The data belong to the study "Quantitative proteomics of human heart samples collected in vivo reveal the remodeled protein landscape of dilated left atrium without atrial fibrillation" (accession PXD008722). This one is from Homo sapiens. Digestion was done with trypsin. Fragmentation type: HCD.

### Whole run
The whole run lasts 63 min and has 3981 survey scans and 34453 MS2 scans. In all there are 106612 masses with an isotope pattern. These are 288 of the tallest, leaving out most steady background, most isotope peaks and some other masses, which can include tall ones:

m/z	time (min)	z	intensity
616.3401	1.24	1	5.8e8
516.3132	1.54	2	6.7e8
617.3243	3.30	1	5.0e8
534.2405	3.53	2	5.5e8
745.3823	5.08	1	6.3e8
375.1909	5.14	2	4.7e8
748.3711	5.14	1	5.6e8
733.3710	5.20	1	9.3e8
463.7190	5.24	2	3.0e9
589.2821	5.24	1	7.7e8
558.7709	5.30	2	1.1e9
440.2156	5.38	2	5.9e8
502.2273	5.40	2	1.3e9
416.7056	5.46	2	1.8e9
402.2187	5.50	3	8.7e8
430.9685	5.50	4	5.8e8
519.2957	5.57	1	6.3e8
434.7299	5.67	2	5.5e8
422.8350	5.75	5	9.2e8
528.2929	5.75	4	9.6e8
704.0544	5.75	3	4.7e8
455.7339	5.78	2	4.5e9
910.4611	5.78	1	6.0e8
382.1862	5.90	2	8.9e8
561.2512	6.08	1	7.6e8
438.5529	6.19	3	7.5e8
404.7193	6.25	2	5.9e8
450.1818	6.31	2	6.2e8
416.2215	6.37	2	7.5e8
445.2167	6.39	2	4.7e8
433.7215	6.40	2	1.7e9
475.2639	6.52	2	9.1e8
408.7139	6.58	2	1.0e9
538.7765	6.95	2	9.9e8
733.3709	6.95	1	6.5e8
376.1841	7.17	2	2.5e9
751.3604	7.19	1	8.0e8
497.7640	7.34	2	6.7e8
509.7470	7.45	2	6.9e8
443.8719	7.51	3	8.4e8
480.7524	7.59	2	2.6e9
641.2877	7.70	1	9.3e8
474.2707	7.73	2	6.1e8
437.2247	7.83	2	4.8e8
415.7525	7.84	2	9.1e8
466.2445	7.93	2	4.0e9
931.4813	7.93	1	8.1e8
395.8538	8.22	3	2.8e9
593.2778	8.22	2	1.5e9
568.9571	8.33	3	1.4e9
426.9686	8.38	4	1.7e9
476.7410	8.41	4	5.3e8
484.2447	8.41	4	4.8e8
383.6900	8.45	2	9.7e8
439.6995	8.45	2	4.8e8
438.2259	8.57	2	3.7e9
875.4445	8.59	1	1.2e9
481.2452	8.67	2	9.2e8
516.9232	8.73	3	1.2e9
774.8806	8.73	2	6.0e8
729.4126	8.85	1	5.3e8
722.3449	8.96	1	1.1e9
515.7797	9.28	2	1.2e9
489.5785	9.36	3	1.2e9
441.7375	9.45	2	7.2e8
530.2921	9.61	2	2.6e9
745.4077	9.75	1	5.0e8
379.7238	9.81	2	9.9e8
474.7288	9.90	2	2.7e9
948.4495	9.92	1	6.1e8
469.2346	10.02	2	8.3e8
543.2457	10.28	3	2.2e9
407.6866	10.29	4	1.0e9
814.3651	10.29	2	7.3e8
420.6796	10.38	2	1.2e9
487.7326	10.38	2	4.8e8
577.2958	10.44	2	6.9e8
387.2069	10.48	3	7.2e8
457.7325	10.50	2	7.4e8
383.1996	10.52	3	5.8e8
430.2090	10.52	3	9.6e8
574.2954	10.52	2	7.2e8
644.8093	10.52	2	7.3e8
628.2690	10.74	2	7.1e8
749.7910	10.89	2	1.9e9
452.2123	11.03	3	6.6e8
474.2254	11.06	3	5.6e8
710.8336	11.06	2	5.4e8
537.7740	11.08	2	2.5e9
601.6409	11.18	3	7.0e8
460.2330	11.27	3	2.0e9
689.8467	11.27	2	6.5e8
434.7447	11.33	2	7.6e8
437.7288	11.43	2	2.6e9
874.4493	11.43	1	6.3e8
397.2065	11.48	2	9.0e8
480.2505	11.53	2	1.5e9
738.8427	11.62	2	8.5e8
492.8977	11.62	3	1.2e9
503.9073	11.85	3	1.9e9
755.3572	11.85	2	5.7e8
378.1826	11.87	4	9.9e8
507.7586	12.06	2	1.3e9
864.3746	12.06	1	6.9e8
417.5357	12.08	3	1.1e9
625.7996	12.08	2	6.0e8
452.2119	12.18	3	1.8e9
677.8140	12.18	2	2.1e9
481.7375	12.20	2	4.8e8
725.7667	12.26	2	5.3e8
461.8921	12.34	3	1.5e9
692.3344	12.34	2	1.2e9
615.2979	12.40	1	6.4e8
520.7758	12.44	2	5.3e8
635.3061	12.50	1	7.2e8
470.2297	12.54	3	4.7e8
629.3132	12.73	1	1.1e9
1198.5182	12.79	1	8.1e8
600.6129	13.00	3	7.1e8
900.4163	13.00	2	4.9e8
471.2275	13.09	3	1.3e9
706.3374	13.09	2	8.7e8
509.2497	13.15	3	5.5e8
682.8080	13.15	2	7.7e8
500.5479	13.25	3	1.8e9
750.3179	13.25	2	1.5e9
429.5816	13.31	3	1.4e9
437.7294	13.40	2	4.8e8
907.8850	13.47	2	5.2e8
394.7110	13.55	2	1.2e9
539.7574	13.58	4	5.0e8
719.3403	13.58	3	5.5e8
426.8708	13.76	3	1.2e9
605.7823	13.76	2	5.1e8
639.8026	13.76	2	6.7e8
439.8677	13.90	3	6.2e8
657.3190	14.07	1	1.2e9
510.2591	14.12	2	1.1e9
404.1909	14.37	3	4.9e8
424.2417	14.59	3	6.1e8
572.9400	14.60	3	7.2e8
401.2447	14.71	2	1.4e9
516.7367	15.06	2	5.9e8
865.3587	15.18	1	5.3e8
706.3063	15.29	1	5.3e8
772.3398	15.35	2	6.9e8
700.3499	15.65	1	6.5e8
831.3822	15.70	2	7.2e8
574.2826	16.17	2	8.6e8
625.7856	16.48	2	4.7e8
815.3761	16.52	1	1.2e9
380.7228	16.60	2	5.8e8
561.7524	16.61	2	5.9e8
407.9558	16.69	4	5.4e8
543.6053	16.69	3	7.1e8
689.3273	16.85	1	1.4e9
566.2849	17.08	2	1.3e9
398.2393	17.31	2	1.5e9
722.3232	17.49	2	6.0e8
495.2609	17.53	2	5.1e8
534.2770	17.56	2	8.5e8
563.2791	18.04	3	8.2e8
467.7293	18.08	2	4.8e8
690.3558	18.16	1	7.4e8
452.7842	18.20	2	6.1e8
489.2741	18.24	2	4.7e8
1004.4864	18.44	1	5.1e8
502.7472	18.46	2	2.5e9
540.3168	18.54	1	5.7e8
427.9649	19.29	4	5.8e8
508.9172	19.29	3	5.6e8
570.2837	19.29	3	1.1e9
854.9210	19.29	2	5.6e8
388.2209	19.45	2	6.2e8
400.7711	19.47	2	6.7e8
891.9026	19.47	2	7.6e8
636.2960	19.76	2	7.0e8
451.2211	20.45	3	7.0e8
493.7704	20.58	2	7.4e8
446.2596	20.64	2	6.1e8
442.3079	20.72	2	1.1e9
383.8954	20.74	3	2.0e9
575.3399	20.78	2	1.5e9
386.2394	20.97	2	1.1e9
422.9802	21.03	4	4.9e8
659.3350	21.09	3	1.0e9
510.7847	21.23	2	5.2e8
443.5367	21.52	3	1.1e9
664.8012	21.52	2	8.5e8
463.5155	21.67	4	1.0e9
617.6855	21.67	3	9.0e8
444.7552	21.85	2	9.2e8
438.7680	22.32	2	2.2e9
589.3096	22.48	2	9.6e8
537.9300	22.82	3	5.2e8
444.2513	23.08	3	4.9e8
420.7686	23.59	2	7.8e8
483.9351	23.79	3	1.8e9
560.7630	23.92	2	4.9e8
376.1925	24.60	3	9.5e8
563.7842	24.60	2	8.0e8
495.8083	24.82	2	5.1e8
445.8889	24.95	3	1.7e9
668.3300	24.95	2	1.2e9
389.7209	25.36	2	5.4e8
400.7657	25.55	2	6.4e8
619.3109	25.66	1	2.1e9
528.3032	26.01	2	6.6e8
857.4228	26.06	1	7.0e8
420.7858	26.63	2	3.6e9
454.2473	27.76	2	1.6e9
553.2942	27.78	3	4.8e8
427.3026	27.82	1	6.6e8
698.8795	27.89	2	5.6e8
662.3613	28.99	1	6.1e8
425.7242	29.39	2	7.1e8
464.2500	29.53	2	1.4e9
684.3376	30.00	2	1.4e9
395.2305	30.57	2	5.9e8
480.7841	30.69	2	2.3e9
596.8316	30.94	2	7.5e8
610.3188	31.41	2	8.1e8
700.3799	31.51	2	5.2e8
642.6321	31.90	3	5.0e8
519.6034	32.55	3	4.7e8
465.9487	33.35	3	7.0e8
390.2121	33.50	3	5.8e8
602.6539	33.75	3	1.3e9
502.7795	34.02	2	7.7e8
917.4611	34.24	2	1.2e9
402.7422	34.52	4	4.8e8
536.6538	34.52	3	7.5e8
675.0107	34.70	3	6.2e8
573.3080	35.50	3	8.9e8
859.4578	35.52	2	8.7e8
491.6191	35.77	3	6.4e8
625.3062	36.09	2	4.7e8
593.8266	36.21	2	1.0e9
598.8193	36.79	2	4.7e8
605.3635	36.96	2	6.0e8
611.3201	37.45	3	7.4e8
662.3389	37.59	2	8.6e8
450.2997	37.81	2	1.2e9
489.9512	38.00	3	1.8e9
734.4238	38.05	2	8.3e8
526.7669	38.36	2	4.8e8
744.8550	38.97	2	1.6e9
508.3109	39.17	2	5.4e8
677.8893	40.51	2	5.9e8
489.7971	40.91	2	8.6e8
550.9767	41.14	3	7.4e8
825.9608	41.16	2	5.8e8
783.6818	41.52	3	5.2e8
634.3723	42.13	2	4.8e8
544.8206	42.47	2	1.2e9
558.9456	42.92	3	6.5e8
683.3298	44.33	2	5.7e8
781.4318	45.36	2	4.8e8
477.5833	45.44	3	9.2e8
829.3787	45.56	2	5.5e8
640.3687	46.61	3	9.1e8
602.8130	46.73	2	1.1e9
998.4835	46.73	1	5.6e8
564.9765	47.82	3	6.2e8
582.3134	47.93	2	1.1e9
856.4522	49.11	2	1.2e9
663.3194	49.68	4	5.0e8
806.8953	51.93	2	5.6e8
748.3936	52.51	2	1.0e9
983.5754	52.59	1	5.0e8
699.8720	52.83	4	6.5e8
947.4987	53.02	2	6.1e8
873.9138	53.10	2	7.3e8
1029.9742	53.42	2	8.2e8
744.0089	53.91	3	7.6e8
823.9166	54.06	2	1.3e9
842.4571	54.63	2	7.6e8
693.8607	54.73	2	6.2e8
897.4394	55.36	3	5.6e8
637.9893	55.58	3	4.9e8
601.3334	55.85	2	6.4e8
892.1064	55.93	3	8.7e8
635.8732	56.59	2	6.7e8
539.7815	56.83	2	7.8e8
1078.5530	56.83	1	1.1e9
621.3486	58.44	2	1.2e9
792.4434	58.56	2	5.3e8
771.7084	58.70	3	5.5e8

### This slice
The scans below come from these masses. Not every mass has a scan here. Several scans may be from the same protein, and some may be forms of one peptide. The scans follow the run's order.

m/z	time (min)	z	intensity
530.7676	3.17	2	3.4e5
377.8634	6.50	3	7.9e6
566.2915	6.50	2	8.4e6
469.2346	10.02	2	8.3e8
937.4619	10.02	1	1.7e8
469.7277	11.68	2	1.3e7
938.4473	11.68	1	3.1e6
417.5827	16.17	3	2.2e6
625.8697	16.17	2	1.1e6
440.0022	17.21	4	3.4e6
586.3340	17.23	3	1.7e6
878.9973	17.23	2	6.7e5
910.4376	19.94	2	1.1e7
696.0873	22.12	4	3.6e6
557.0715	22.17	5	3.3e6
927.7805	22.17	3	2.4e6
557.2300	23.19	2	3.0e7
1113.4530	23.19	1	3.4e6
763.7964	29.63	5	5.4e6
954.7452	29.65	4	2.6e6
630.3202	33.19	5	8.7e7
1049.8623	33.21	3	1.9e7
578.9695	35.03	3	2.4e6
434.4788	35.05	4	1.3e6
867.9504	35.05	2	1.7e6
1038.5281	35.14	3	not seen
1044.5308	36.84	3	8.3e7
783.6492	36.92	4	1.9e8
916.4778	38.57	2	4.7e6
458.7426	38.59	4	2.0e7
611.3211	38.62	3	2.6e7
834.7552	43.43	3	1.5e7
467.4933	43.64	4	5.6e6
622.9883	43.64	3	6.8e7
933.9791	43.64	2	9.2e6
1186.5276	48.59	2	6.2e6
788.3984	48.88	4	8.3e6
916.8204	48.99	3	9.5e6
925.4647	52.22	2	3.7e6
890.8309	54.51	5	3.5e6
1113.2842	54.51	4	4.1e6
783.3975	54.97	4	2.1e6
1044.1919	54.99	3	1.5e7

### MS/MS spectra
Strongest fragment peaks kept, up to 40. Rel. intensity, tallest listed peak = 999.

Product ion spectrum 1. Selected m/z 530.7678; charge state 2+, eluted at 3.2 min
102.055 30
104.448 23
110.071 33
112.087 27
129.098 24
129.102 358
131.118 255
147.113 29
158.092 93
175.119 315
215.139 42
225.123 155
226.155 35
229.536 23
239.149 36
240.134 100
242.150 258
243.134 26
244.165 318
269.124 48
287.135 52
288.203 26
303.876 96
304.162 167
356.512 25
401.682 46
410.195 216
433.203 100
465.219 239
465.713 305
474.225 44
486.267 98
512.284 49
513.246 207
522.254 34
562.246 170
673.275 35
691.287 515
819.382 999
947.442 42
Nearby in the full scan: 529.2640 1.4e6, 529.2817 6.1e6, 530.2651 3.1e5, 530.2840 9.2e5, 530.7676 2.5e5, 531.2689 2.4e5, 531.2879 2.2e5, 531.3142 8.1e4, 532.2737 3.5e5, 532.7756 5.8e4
Shortlist:
1. LQKEEEER	99%
Marked peaks:
102.06 imm E
112.09 imm R-NH3
158.09 y1-NH3
175.12 y1
225.12 b2-NH3
242.15 b2
287.14 y2-NH3
304.16 y2
401.68 y6-NH3 2+
410.20 y6 2+
433.20 y3
465.22 y7-H2O 2+
465.71 y7-NH3 2+
474.23 y7 2+
522.25 precursor-NH3 2+
562.25 y4
673.28 y5-H2O
691.29 y5
819.38 y6
947.44 y7

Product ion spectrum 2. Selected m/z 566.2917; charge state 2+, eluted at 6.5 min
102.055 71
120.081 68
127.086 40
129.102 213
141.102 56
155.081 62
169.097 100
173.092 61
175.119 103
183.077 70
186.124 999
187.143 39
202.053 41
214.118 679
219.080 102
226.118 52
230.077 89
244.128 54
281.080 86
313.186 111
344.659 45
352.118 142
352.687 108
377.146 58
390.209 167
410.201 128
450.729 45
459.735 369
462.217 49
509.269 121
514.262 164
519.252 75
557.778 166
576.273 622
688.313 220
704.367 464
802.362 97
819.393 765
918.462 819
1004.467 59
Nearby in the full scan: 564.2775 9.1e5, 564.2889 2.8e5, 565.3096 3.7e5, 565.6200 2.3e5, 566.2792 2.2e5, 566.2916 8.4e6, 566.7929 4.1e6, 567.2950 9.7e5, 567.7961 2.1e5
Shortlist:
1. NVVDKGEGASR	99%
Marked peaks:
102.06 imm E
175.12 y1
186.12 a2
214.12 b2
244.13 internal DK
313.19 b3
352.69 y7 2+
390.21 y4
410.20 y8 2+
450.73 y9-H2O 2+
459.74 y9 2+
509.27 y10 2+
519.25 y5
557.78 precursor-NH3 2+
576.27 y6
704.37 y7
802.36 y8-NH3
819.39 y8
918.46 y9

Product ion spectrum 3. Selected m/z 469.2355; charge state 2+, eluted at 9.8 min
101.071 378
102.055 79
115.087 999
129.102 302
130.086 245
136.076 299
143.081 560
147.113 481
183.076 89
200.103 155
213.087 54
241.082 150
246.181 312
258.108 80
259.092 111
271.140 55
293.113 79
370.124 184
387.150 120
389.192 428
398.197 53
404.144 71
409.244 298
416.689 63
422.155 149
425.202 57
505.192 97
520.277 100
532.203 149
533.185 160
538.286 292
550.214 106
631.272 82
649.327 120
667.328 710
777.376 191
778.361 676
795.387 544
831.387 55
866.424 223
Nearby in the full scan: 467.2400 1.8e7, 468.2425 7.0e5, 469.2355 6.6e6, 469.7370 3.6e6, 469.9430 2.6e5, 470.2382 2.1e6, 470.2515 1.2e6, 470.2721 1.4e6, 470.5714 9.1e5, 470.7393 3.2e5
Shortlist:
1. AAQEEYVK	99%
Marked peaks:
101.07 imm Q
102.06 imm E
115.09 a2
129.10 y1-H2O
130.09 y1-NH3
136.08 imm Y
143.08 b2
147.11 y1
200.10 internal AQ
241.08 internal EE-H2O
246.18 y2
258.11 internal QE
259.09 internal EE
271.14 b3
293.11 internal EY
387.15 internal QEE
389.19 y6-H2O 2+
398.20 y6 2+
404.14 internal EEY-H2O
409.24 y3
422.16 internal EEY
425.20 y7-NH3 2+
520.28 y4-H2O
538.29 y4
550.21 internal QEEY
667.33 y5
777.38 y6-H2O
778.36 y6-NH3
795.39 y6
866.42 y7

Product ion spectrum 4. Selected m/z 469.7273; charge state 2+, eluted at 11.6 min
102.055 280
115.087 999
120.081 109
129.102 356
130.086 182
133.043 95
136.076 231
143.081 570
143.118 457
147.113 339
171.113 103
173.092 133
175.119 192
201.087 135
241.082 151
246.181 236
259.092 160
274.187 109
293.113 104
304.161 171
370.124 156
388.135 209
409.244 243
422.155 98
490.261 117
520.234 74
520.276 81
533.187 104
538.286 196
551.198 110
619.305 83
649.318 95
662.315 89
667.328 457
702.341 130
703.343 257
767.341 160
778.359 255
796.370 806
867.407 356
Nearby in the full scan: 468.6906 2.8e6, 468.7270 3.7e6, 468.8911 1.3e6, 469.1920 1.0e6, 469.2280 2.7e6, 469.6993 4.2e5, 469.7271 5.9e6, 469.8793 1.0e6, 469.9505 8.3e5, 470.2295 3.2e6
Against scan 3, this peptide measures about 0.98 Da heavier. The peaks in common include scan 3's b2, y1, y2, y3, y4 and y5. Shifted by that mass: that scan's y6 to 796.37, y7 to 867.41.
Shortlist:
1. AAQ(+0.98)EEYVK	99%
Marked peaks:
102.06 imm E
115.09 a2
129.10 y1-H2O
130.09 y1-NH3
136.08 imm Y
143.08 b2
147.11 y1
173.09 internal AQ(+0.98)-CO
201.09 internal AQ(+0.98)
241.08 internal Q(+0.98)E-H2O
246.18 y2
259.09 internal Q(+0.98)E
293.11 internal EY
370.12 internal Q(+0.98)EE-H2O
388.14 internal Q(+0.98)EE
409.24 y3
422.16 internal EEY
520.28 y4-H2O
538.29 y4
551.20 internal Q(+0.98)EEY
649.32 y5-H2O
667.33 y5
778.36 y6-H2O
796.37 y6
867.41 y7

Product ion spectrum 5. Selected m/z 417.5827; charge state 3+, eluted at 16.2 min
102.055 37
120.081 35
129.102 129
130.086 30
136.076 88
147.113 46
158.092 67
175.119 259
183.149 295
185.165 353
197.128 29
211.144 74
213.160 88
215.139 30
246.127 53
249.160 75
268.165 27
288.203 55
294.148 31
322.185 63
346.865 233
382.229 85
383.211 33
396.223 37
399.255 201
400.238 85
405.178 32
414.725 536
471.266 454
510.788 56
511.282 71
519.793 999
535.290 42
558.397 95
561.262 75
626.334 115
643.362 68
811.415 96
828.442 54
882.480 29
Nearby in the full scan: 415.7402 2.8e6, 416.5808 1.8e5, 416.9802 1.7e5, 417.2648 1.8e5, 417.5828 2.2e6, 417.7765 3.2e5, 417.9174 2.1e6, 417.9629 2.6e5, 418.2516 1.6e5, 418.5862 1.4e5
Shortlist:
1. IVPIGQPSQRR	95%
Marked peaks:
158.09 y1-NH3
175.12 y1
183.15 internal PI-CO
185.17 a2
197.13 internal VP
211.14 internal PI
213.16 b2
268.17 internal PIG
322.19 y5 2+
346.87 y9 3+
396.22 internal PIGQ
414.73 y7 2+
471.27 y8 2+
510.79 y9-H2O 2+
511.28 y9-NH3 2+
519.79 y9 2+
626.33 y5-NH3
643.36 y5
811.42 y7-NH3
828.44 y7

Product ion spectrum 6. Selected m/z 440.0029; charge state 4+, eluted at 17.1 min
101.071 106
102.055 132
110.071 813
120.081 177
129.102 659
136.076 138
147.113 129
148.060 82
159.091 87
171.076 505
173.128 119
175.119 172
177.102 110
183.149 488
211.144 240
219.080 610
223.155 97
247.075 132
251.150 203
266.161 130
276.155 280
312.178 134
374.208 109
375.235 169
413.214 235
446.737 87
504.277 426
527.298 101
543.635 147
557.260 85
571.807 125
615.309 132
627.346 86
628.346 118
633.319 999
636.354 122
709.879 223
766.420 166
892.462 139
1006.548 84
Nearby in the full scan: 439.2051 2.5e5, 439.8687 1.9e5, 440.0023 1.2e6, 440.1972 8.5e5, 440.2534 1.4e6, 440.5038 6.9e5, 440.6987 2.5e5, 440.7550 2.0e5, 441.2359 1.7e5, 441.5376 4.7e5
Shortlist:
1. KPLYLHLHQTLHKE	99%
Marked peaks:
101.07 imm Q
102.06 imm E
110.07 imm H
136.08 imm Y
148.06 y1
276.16 y2
374.21 internal PLY
413.21 y3
446.74 y7 2+
527.30 internal LYLH
543.64 y13 3+
571.81 y9 2+
627.35 y5
628.35 y10 2+
709.88 y11 2+
766.42 y12 2+
892.46 y7

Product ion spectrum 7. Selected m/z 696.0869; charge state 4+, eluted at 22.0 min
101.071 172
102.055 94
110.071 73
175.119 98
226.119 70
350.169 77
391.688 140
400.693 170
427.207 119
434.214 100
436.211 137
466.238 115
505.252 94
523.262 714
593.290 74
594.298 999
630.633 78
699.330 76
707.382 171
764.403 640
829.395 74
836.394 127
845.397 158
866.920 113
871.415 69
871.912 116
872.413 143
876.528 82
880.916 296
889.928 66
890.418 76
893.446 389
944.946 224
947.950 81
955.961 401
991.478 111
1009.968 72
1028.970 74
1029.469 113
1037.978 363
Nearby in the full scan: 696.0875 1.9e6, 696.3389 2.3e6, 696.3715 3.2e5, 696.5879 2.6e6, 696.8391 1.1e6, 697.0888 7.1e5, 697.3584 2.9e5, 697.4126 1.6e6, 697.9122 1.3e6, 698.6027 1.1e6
Shortlist:
1. AGPAHAGHTAPMRPSYSAQEGLAGYQR	99%
Marked peaks:
101.07 a2
102.06 imm E
110.07 imm H
175.12 y1
226.12 b3
350.17 b8 2+
391.69 b9-H2O 2+
400.69 b9 2+
427.21 b10-H2O 2+
434.21 b5
436.21 b10 2+
466.24 y3
505.25 b6
523.26 y4
594.30 y5
699.33 b8
707.38 y6
764.40 y7
836.39 b17-H2O 2+
845.40 b17 2+
871.42 b10
871.91 b18-H2O 2+
872.41 b18-H2O 2+ isotope
880.92 b18 2+
893.45 y8
944.95 b19 2+
955.96 y17 2+
991.48 y18 2+
1028.97 b21-H2O 2+
1029.47 b21-NH3 2+
1037.98 b21 2+

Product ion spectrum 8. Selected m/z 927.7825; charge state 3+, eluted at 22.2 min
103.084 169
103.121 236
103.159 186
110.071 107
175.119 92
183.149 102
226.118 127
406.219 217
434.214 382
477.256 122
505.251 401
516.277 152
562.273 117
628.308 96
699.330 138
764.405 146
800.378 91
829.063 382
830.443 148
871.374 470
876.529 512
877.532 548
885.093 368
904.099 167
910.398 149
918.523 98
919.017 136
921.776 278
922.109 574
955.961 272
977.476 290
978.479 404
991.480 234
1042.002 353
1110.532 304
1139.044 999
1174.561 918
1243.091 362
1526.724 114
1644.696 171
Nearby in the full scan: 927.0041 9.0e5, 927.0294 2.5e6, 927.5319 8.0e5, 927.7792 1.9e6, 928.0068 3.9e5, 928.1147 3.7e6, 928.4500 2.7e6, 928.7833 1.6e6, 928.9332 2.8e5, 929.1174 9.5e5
The same neutral mass as scan 7, at another charge and at about the same time. Recurring here: scan 7's b3, b5, b6, b8, y1, y7, y17 2+ and y18 2+.
Shortlist:
1. AGPAHAGHTAPMRPSYSAQEGLAGYQR	90%
Marked peaks:
110.07 imm H
175.12 y1
226.12 b3
406.22 a5
434.21 b5
477.26 a6
505.25 b6
562.27 b7
628.31 b13 2+
699.33 b8
764.41 y7
800.38 b9
885.09 y25 3+
904.10 y26 3+
921.78 precursor-H2O 3+
922.11 precursor-NH3 3+
955.96 y17 2+
991.48 y18 2+
1042.00 y19 2+
1110.53 y20 2+
1139.04 y21 2+
1174.56 y22 2+
1243.09 y23 2+
1526.72 y14

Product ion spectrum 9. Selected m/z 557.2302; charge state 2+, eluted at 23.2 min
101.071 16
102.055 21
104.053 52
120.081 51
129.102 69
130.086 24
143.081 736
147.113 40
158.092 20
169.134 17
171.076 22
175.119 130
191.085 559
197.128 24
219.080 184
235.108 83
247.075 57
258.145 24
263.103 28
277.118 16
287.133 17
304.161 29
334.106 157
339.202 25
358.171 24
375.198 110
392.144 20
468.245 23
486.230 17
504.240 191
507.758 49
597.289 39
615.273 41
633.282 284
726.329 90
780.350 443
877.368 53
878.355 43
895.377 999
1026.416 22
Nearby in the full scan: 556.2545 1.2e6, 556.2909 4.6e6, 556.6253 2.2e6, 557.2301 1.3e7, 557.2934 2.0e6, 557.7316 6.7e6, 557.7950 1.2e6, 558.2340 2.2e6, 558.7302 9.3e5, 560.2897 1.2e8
Shortlist:
1. SMDFEEAER	99%
Marked peaks:
102.06 imm E
104.05 imm M
120.08 imm F
158.09 y1-NH3
175.12 y1
191.09 a2
219.08 b2
235.11 internal DF-CO
247.08 internal MD
263.10 internal DF
277.12 internal FE
287.13 y2-NH3
304.16 y2
334.11 b3
358.17 y3-NH3
375.20 y3
392.14 internal DFE
486.23 y4-H2O
504.24 y4
615.27 y5-H2O
633.28 y5
780.35 y6
877.37 y7-H2O
878.36 y7-NH3
895.38 y7
1026.42 y8

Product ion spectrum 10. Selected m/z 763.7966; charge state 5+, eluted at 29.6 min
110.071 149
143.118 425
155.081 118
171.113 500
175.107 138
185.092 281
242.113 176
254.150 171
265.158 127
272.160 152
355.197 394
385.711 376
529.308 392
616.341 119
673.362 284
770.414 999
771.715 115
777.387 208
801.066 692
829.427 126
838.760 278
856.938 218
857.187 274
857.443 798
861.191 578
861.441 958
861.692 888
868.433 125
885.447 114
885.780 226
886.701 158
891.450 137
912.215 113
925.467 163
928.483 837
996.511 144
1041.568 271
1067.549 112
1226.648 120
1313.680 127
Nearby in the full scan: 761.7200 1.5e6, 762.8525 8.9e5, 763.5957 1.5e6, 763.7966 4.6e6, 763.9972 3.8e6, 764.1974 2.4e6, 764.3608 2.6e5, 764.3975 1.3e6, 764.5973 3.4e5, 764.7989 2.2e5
Shortlist:
1. VATTPGSPSLGRHPGAHQGNLASGLHSNAIASPGSPSLGR at M+1	90%
Marked peaks:
110.07 imm H
143.12 a2
155.08 internal PG
171.11 b2
185.09 internal SP
242.11 internal PGS
254.15 b3-H2O
265.16 y5 2+
272.16 b3
355.20 b4-H2O
385.71 y8 2+
529.31 y5
616.34 y6
673.36 y7
770.41 y8
857.44 y9
928.48 y10
1041.57 y11
1067.55 y33 3+
1226.65 y13
1313.68 y14

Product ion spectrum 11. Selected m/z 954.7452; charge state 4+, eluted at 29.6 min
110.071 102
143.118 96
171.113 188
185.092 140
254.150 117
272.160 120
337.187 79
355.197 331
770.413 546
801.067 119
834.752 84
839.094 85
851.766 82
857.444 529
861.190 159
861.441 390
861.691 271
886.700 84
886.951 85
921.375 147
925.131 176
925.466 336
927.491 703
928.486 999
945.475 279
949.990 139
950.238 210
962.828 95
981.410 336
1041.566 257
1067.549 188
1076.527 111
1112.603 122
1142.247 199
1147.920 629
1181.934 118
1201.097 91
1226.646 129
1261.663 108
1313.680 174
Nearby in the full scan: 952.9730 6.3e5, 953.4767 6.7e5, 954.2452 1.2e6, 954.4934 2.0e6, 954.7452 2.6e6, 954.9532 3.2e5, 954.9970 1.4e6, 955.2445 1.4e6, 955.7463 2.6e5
Shortlist:
1. VATTPGSPSLGRHPGAHQGNLASGLHSNAIASPGSPSLGR at M+2	90%
Marked peaks:
110.07 imm H
143.12 a2
171.11 b2
185.09 internal SP
254.15 b3-H2O
272.16 b3
337.19 y7 2+
355.20 b4-H2O
770.41 y8
851.77 y27 3+
857.44 y9
925.13 b29 3+
925.47 b29 3+ isotope
928.49 y10
949.99 precursor-NH3 4+
950.24 precursor-NH3 4+ isotope
962.83 b30 3+
1041.57 y11
1067.55 y33 3+
1112.60 y12
1147.92 y36 3+
1226.65 y13
1261.66 b13
1313.68 y14

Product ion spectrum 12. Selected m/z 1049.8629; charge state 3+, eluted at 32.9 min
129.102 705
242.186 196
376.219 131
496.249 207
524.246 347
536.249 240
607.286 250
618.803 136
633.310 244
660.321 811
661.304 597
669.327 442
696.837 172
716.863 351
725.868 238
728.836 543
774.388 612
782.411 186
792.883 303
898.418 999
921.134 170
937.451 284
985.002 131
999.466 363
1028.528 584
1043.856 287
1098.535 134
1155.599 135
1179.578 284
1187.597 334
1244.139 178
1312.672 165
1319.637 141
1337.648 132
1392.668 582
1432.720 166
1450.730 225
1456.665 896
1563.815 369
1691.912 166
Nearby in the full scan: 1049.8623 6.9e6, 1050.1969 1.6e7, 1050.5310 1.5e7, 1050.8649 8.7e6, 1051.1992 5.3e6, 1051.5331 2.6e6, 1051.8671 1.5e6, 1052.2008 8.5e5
Shortlist:
1. ALSDHHIYLEGTLLKPNM(+15.99)VTPGHAC(+57.02)TQK	99%
Marked peaks:
129.10 y1-H2O
242.19 internal LK
376.22 y3
496.25 a5
524.25 b5
536.25 y4
607.29 y5
618.80 b11 2+
633.31 a6
660.32 b12-H2O 2+
661.30 b6
669.33 b12 2+
696.84 y13-CH4SO 2+
716.86 b13-H2O 2+
725.87 b13 2+
728.84 y13 2+
774.39 b7
782.41 b14 2+
792.88 y14 2+
898.42 y8
937.45 b8
985.00 y18 2+
999.47 y9
1028.53 precursor-CH4SO 3+
1043.86 precursor-H2O 3+
1098.54 y10
1155.60 y21-CH4SO 2+
1179.58 b10
1187.60 y21 2+
1244.14 y22 2+
1312.67 y23 2+
1319.64 b12-H2O
1337.65 b12
1392.67 y13-CH4SO
1432.72 b13-H2O
1450.73 b13
1456.67 y13
1563.82 b14
1691.91 b15

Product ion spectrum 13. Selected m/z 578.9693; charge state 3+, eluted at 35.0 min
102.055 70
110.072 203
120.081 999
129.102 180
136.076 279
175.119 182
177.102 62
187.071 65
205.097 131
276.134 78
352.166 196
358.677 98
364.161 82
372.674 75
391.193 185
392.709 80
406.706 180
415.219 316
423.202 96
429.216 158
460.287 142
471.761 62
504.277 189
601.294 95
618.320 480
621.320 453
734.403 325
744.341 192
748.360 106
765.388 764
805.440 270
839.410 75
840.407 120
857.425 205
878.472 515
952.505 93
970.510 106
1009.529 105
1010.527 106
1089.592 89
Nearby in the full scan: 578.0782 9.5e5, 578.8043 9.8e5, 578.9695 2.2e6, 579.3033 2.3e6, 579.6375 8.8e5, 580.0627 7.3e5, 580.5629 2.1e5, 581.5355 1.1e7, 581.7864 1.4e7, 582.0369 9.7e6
Shortlist:
1. SKHGGNYLLFNLSER	98%
Marked peaks:
102.06 imm E
110.07 imm H
120.08 imm F
136.08 imm Y
175.12 y1
177.10 b3 2+
364.16 b7-NH3 2+
372.67 b7 2+
391.19 y3
429.22 b8 2+
504.28 y4
601.29 y5-NH3
618.32 y5
744.34 b7
748.36 y6-NH3
765.39 y6
839.41 b8-H2O
840.41 b8-NH3
857.43 b8
878.47 y7
952.51 b9-H2O
970.51 b9

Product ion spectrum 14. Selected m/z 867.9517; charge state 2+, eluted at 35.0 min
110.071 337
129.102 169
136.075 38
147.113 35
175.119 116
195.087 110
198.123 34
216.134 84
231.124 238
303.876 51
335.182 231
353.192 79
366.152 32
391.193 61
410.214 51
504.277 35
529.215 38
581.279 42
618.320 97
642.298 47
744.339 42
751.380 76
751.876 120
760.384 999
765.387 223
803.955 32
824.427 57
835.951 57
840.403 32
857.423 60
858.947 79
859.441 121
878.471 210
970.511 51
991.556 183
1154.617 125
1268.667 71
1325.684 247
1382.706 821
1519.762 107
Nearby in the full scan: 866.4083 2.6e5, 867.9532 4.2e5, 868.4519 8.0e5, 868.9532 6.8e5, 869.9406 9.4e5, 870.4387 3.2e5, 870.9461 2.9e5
Same neutral mass as scan 13, in a different charge state and at about the same time. The peaks in common include that scan's b8, b9, y1, y3, y4, y5, y6 and y7.
Shortlist:
1. SKHGGNYLLFNLSER	99%
Marked peaks:
110.07 imm H
136.08 imm Y
175.12 y1
195.09 internal HG
198.12 b2-H2O
216.13 b2
335.18 b3-H2O
353.19 b3
366.15 internal HGGN
391.19 y3
410.21 b4
504.28 y4
581.28 b6
618.32 y5
744.34 b7
751.38 y13-H2O 2+
751.88 y13-NH3 2+
760.38 y13 2+
765.39 y6
824.43 y14 2+
840.40 b8-NH3
857.42 b8
858.95 precursor-H2O 2+
859.44 precursor-NH3 2+
878.47 y7
970.51 b9
991.56 y8
1154.62 y9
1268.67 y10
1325.68 y11
1382.71 y12
1519.76 y13

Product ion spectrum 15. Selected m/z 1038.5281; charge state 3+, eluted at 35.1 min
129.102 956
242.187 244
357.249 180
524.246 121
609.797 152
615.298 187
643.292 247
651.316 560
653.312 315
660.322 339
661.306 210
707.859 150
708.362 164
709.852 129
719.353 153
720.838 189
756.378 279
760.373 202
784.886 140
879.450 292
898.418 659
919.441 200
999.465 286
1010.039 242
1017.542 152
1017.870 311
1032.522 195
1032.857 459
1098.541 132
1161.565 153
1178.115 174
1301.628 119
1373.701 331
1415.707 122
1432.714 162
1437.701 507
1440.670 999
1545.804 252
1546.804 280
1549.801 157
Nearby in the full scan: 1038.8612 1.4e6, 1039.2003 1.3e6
Shortlist: unidentified

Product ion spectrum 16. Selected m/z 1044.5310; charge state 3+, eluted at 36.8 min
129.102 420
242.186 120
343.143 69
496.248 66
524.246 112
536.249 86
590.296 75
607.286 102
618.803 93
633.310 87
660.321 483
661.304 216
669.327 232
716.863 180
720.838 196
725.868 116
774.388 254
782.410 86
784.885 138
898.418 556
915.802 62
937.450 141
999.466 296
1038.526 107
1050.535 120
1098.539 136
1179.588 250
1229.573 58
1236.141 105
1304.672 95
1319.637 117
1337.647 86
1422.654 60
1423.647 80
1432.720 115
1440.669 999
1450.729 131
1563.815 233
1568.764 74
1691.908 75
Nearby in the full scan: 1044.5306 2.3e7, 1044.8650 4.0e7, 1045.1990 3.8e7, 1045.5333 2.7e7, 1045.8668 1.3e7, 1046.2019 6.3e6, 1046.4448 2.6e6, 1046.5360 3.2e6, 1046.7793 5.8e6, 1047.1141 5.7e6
Relative to scan 12, the neutral mass is about 16.00 Da lighter. Shared peaks include that scan's b14, b14 2+, b15, y4, y5, y8, y9 and y10. Shifted by that mass, divided by the ion's charge: that scan's y13 to 1440.67, y13 2+ to 720.84, y14 2+ to 784.89, y22 2+ to 1236.14, y23 2+ to 1304.67.
Shortlist:
1. ALSDHHIYLEGTLLKPNMVTPGHAC(+57.02)TQK	99%
Marked peaks:
129.10 y1-H2O
242.19 internal LK
343.14 internal PNM
496.25 a5
524.25 b5
536.25 y4
590.30 b10 2+
607.29 y5
618.80 b11 2+
633.31 a6
660.32 b12-H2O 2+
661.30 b6
669.33 b12 2+
716.86 b13-H2O 2+
720.84 y13 2+
725.87 b13 2+
774.39 b7
782.41 b14 2+
784.89 y14 2+
898.42 y8
937.45 b8
999.47 y9
1038.53 precursor-H2O 3+
1050.54 b9
1098.54 y10
1229.57 y11
1236.14 y22 2+
1304.67 y23 2+
1319.64 b12-H2O
1337.65 b12
1422.65 y13-H2O
1423.65 y13-NH3
1432.72 b13-H2O
1440.67 y13
1450.73 b13
1563.82 b14
1568.76 y14
1691.91 b15

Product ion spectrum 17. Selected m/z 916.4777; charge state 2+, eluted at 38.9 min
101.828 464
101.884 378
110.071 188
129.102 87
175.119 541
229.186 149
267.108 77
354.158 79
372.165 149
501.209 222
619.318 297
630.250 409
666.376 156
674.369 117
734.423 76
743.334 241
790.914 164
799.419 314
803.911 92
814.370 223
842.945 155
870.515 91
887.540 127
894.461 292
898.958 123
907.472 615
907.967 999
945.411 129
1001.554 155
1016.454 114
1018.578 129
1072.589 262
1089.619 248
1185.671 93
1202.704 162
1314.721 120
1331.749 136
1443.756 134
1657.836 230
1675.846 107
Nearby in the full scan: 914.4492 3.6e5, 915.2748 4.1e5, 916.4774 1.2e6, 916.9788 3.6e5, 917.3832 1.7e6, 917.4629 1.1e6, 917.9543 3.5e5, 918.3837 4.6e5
Shortlist:
1. FSHEEIAMATVTALRR	99%
Marked peaks:
110.07 imm H
175.12 y1
267.11 internal HE
354.16 b3-H2O
372.17 b3
501.21 b4
630.25 b5
666.38 y12 2+
743.33 b6
790.91 y14-NH3 2+
799.42 y14 2+
814.37 b7
842.95 y15 2+
870.52 y8-NH3
887.54 y8
907.47 precursor-H2O 2+
907.97 precursor-NH3 2+
945.41 b8
1001.55 y9-NH3
1016.45 b9
1018.58 y9
1072.59 y10-NH3
1089.62 y10
1185.67 y11-NH3
1202.70 y11
1314.72 y12-NH3
1331.75 y12
1443.76 y13-NH3
1657.84 b15

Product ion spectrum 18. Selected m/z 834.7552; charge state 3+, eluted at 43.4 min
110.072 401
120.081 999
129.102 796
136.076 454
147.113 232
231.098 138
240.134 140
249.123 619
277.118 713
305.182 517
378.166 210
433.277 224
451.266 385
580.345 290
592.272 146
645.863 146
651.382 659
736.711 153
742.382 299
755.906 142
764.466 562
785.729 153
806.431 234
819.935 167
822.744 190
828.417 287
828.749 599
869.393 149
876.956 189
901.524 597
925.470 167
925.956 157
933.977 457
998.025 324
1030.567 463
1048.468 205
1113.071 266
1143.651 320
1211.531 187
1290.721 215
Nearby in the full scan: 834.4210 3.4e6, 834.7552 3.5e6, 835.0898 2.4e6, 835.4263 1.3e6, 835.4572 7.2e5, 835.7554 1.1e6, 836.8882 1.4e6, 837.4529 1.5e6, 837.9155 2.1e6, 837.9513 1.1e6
Shortlist:
1. FETEKNNGAGYFLEHLAFKGTK at M+1	99%
Marked peaks:
110.07 imm H
120.08 imm F
129.10 y1-H2O
136.08 imm Y
147.11 y1
231.10 internal ET
249.12 a2
277.12 b2
305.18 y3
378.17 b3
433.28 y4
451.27 y8 2+
580.35 y5
645.86 y11 2+
651.38 y6
742.38 y20 3+
755.91 y13 2+
764.47 y7
819.94 y15 2+
828.42 precursor-H2O 3+
828.75 precursor-NH3 3+
869.39 b15 2+
876.96 y16 2+
901.52 y8
925.47 y17-NH3 2+
933.98 y17 2+
998.03 y18 2+
1030.57 y9
1048.47 b10
1113.07 y20 2+
1143.65 y10
1211.53 b11
1290.72 y11

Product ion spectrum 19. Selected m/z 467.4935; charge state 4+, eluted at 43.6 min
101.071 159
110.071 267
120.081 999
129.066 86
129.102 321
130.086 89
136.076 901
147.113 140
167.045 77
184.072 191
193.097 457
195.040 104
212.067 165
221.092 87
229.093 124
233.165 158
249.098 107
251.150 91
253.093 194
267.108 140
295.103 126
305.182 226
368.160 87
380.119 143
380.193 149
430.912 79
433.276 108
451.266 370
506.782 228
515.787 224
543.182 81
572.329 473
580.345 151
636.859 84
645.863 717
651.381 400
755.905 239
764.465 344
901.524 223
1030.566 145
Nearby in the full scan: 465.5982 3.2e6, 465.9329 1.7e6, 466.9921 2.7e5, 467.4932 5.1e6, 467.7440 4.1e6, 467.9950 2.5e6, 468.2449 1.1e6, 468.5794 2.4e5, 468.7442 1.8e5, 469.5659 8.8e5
Shortlist:
1. NNGAGYFLEHLAFKGTK	99%
Marked peaks:
101.07 internal GA-CO
110.07 imm H
120.08 imm F
129.07 internal GA
129.10 y1-H2O
130.09 y1-NH3
136.08 imm Y
147.11 y1
193.10 internal GY-CO
212.07 b2-NH3
221.09 internal GY
229.09 b2
249.10 internal EH-H2O
251.15 internal HL
267.11 internal EH
305.18 y3
368.16 internal GYF
380.19 internal LEH
430.91 y11 3+
433.28 y4
451.27 y8 2+
506.78 y9-H2O 2+
515.79 y9 2+
572.33 y10 2+
580.35 y5
636.86 y11-H2O 2+
645.86 y11 2+
651.38 y6
755.91 y13 2+
764.47 y7
901.52 y8
1030.57 y9

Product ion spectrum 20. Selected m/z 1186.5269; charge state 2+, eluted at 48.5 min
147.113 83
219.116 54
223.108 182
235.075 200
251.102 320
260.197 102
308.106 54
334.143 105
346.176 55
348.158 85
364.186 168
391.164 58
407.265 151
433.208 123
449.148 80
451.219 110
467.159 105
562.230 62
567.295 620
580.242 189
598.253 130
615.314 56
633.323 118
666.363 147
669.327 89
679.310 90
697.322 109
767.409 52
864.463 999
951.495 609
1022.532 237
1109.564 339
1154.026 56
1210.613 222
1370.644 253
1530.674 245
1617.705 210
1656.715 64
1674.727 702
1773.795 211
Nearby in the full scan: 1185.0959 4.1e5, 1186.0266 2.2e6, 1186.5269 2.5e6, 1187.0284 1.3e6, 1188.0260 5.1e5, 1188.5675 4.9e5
Shortlist: unassigned

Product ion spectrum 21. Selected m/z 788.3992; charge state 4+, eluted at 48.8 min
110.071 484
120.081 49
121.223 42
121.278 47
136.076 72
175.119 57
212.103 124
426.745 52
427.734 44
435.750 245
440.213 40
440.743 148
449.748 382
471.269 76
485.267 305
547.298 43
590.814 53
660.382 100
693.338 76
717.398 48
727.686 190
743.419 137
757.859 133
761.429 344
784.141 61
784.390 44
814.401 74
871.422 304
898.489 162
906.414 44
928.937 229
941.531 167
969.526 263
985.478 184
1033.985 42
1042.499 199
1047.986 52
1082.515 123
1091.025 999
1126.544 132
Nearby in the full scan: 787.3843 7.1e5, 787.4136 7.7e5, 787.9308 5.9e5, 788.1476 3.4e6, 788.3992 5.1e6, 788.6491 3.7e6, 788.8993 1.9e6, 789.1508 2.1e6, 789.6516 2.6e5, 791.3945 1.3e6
Shortlist:
1. YRNIITHAPNLDNIELYWNSYNNRR at M+1	99%
Marked peaks:
110.07 imm H
136.08 imm Y
175.12 y1
212.10 internal PN
440.21 internal PNLD
440.74 b7-H2O 2+
449.75 b7 2+
485.27 b8 2+
547.30 b4
590.81 b10 2+
660.38 b5
693.34 y10 2+
727.69 y17 3+
743.42 b6-H2O
757.86 y11 2+
761.43 b6
814.40 y12 2+
871.42 y13 2+
898.49 b7
906.41 y7-NH3
928.94 y14 2+
941.53 a8
969.53 b8
985.48 y15 2+
1033.99 y16-NH3 2+
1042.50 y16 2+
1082.52 y17-NH3 2+
1091.03 y17 2+
1126.54 y18 2+

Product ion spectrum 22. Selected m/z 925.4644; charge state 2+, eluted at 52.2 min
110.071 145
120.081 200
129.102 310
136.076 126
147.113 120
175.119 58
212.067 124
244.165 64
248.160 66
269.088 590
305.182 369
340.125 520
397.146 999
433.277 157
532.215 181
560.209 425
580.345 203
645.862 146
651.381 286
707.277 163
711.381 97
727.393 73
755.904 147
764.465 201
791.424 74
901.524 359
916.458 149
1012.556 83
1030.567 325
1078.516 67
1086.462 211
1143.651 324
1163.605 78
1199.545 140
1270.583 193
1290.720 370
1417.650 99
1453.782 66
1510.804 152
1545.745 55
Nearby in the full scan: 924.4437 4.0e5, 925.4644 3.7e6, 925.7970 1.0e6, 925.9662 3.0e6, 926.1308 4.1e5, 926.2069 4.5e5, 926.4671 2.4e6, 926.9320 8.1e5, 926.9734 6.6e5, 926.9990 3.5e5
Shortlist:
1. N(-17.03)NGAGYFLEHLAFKGTK	35%
2. NN(-17.03)GAGYFLEHLAFKGTK	35%
Marked peaks (best match):
110.07 imm H
120.08 imm F
129.10 y1-H2O
136.08 imm Y
147.11 y1
212.07 b2
248.16 y2
269.09 b3
305.18 y3
340.13 b4
397.15 b5
433.28 y4
532.22 a6
560.21 b6
580.35 y5
645.86 y11 2+
651.38 y6
707.28 b7
727.39 y12 2+
755.90 y13 2+
764.47 y7
791.42 y14 2+
901.52 y8
916.46 precursor-H2O 2+
1012.56 y9-H2O
1030.57 y9
1086.46 b10
1143.65 y10
1199.55 b11
1270.58 b12
1290.72 y11
1417.65 b13
1453.78 y12
1510.80 y13
1545.75 b14

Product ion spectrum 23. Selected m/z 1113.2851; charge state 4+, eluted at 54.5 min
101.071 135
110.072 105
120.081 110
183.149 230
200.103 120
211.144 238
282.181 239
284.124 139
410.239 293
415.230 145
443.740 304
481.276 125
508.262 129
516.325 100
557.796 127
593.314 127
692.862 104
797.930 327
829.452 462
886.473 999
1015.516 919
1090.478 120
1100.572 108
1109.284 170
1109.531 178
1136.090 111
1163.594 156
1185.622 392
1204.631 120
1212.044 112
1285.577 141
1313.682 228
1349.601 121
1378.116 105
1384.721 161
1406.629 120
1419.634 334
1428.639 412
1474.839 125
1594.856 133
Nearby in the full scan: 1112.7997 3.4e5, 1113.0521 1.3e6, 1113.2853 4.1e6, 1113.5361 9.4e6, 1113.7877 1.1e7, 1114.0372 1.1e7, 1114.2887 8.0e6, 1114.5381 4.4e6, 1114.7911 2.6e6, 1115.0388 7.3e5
Shortlist:
1. EMQENDASMRDVVFNYLHATAFQGTPLAQAVEGPSENVRK	90%
Marked peaks:
101.07 imm Q
110.07 imm H
120.08 imm F
183.15 internal PL-CO
200.10 internal AQ
211.14 internal PL
282.18 internal PLA
284.12 internal EGP
410.24 internal PLAQ
415.23 y7 2+
443.74 y8 2+
481.28 internal PLAQA
508.26 y9 2+
516.33 y4
557.80 y10 2+
593.31 y11 2+
692.86 y13 2+
797.93 y15 2+
829.45 y7
886.47 y8
1015.52 y9
1090.48 b18 2+
1100.57 y21 2+
1136.09 y22 2+
1185.62 y11
1212.04 b21 2+
1285.58 b22 2+
1313.68 y12
1349.60 b23 2+
1378.12 b24 2+
1384.72 y13
1419.63 b25-H2O 2+
1428.64 b25 2+
1594.86 y15

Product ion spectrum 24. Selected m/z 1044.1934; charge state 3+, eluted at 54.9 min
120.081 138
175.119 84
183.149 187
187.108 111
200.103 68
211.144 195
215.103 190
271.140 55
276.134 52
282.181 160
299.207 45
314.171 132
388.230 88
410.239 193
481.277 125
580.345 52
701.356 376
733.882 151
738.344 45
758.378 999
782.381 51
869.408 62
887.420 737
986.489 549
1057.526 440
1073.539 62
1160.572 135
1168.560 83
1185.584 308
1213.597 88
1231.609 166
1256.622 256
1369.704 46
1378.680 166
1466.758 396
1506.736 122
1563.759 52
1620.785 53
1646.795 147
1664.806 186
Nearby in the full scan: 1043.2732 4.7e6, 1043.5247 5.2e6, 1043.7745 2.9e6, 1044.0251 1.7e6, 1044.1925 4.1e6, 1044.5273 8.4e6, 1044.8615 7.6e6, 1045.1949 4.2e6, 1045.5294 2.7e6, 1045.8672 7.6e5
Shortlist:
1. DVVFNYLHATAFQGTPLAQAVEGPSENVR	99%
Marked peaks:
120.08 imm F
175.12 y1
183.15 internal PL-CO
187.11 a2
200.10 internal AQ
211.14 internal PL
215.10 b2
271.14 internal AQA
276.13 internal FQ
282.18 internal PLA
314.17 b3
388.23 y3
410.24 internal PLAQ
481.28 internal PLAQA
580.35 internal PLAQAV
701.36 y6
733.88 y14 2+
738.34 b6
758.38 y7
782.38 b14 2+
869.41 y8-H2O
887.42 y8
986.49 y9
1057.53 y10
1160.57 b10
1168.56 y11-NH3
1185.58 y11
1213.60 b11-H2O
1231.61 b11
1256.62 y12
1369.70 y13
1378.68 b12
1466.76 y14
1506.74 b13
1563.76 b14
1646.80 b15-H2O
1664.81 b15

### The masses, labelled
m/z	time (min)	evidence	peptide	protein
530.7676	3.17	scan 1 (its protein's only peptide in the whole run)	LQKEEEER	CADPS (rests on one peptide)
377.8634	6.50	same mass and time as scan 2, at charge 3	NVVDKGEGASR	TNS1
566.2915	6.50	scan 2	NVVDKGEGASR	TNS1
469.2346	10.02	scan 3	AAQEEYVK	ALDOA
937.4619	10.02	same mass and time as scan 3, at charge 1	AAQEEYVK	ALDOA
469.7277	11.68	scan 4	AAQ(+0.98)EEYVK	ALDOA
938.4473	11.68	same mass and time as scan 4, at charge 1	AAQ(+0.98)EEYVK	ALDOA
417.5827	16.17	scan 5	IVPIGQPSQRR	TNS1
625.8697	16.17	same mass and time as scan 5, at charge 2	IVPIGQPSQRR	TNS1
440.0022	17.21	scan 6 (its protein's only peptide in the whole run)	KPLYLHLHQTLHKE	AIDA (rests on one peptide)
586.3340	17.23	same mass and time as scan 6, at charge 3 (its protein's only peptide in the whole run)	KPLYLHLHQTLHKE	AIDA (rests on one peptide)
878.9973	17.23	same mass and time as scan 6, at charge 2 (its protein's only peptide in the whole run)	KPLYLHLHQTLHKE	AIDA (rests on one peptide)
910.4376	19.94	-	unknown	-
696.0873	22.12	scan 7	AGPAHAGHTAPMRPSYSAQEGLAGYQR	TNS1
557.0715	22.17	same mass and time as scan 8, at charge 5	AGPAHAGHTAPMRPSYSAQEGLAGYQR	TNS1
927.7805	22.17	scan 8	AGPAHAGHTAPMRPSYSAQEGLAGYQR	TNS1
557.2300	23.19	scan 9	SMDFEEAER	TXNL1
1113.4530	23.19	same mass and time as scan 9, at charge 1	SMDFEEAER	TXNL1
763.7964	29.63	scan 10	VATTPGSPSLGRHPGAHQGNLASGLHSNAIASPGSPSLGR at M+1	TNS1
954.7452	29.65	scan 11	VATTPGSPSLGRHPGAHQGNLASGLHSNAIASPGSPSLGR at M+2	TNS1
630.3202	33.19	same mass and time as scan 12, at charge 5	ALSDHHIYLEGTLLKPNM(+15.99)VTPGHAC(+57.02)TQK	ALDOA
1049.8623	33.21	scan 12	ALSDHHIYLEGTLLKPNM(+15.99)VTPGHAC(+57.02)TQK	ALDOA
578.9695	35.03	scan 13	SKHGGNYLLFNLSER	TNS1
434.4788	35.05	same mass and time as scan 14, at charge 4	SKHGGNYLLFNLSER	TNS1
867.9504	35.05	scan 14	SKHGGNYLLFNLSER	TNS1
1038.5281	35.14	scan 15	unknown	-
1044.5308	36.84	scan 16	ALSDHHIYLEGTLLKPNMVTPGHAC(+57.02)TQK	ALDOA
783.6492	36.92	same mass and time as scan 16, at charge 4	ALSDHHIYLEGTLLKPNMVTPGHAC(+57.02)TQK	ALDOA
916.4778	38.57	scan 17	FSHEEIAMATVTALRR	ALDOA
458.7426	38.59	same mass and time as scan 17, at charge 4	FSHEEIAMATVTALRR	ALDOA
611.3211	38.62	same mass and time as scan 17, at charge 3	FSHEEIAMATVTALRR	ALDOA
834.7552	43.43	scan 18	FETEKNNGAGYFLEHLAFKGTK at M+1	UQCRC1
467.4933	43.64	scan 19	NNGAGYFLEHLAFKGTK	UQCRC1
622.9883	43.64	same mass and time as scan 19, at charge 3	NNGAGYFLEHLAFKGTK	UQCRC1
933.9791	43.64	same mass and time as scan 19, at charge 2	NNGAGYFLEHLAFKGTK	UQCRC1
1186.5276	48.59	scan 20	unknown	-
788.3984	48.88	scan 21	YRNIITHAPNLDNIELYWNSYNNRR at M+1	NDRG2
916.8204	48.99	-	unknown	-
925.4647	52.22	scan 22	N(-17.03)NGAGYFLEHLAFKGTK (only a guess)	UQCRC1, if the peptide is right
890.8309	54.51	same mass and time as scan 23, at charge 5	EMQENDASMRDVVFNYLHATAFQGTPLAQAVEGPSENVRK	UQCRC1
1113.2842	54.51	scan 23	EMQENDASMRDVVFNYLHATAFQGTPLAQAVEGPSENVRK	UQCRC1
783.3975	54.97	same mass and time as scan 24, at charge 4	DVVFNYLHATAFQGTPLAQAVEGPSENVR	UQCRC1
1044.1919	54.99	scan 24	DVVFNYLHATAFQGTPLAQAVEGPSENVR	UQCRC1

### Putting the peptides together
- Scans 2, 5, 7, 8, 10, 11, 13 and 14: 5 peptides of Tensin-1 (TNS1, Q9HBL0). These scans cover residues 86-96, 174-188, 279-289, 692-718 and 1367-1406 of its 1839 residues.
- Scans 3, 4, 12, 16 and 17: 3 peptides of Fructose-bisphosphate aldolase A (ALDOA, P04075). These scans cover residues 216-259 and 323-330 of its 364 residues.
- Scans 18, 19, 23 and 24: 4 peptides of Cytochrome b-c1 complex subunit 1, mitochondrial (UQCRC1, P31930). These scans cover residues 81-102 and 171-210 of its 480 residues. Scan 22 may belong here too.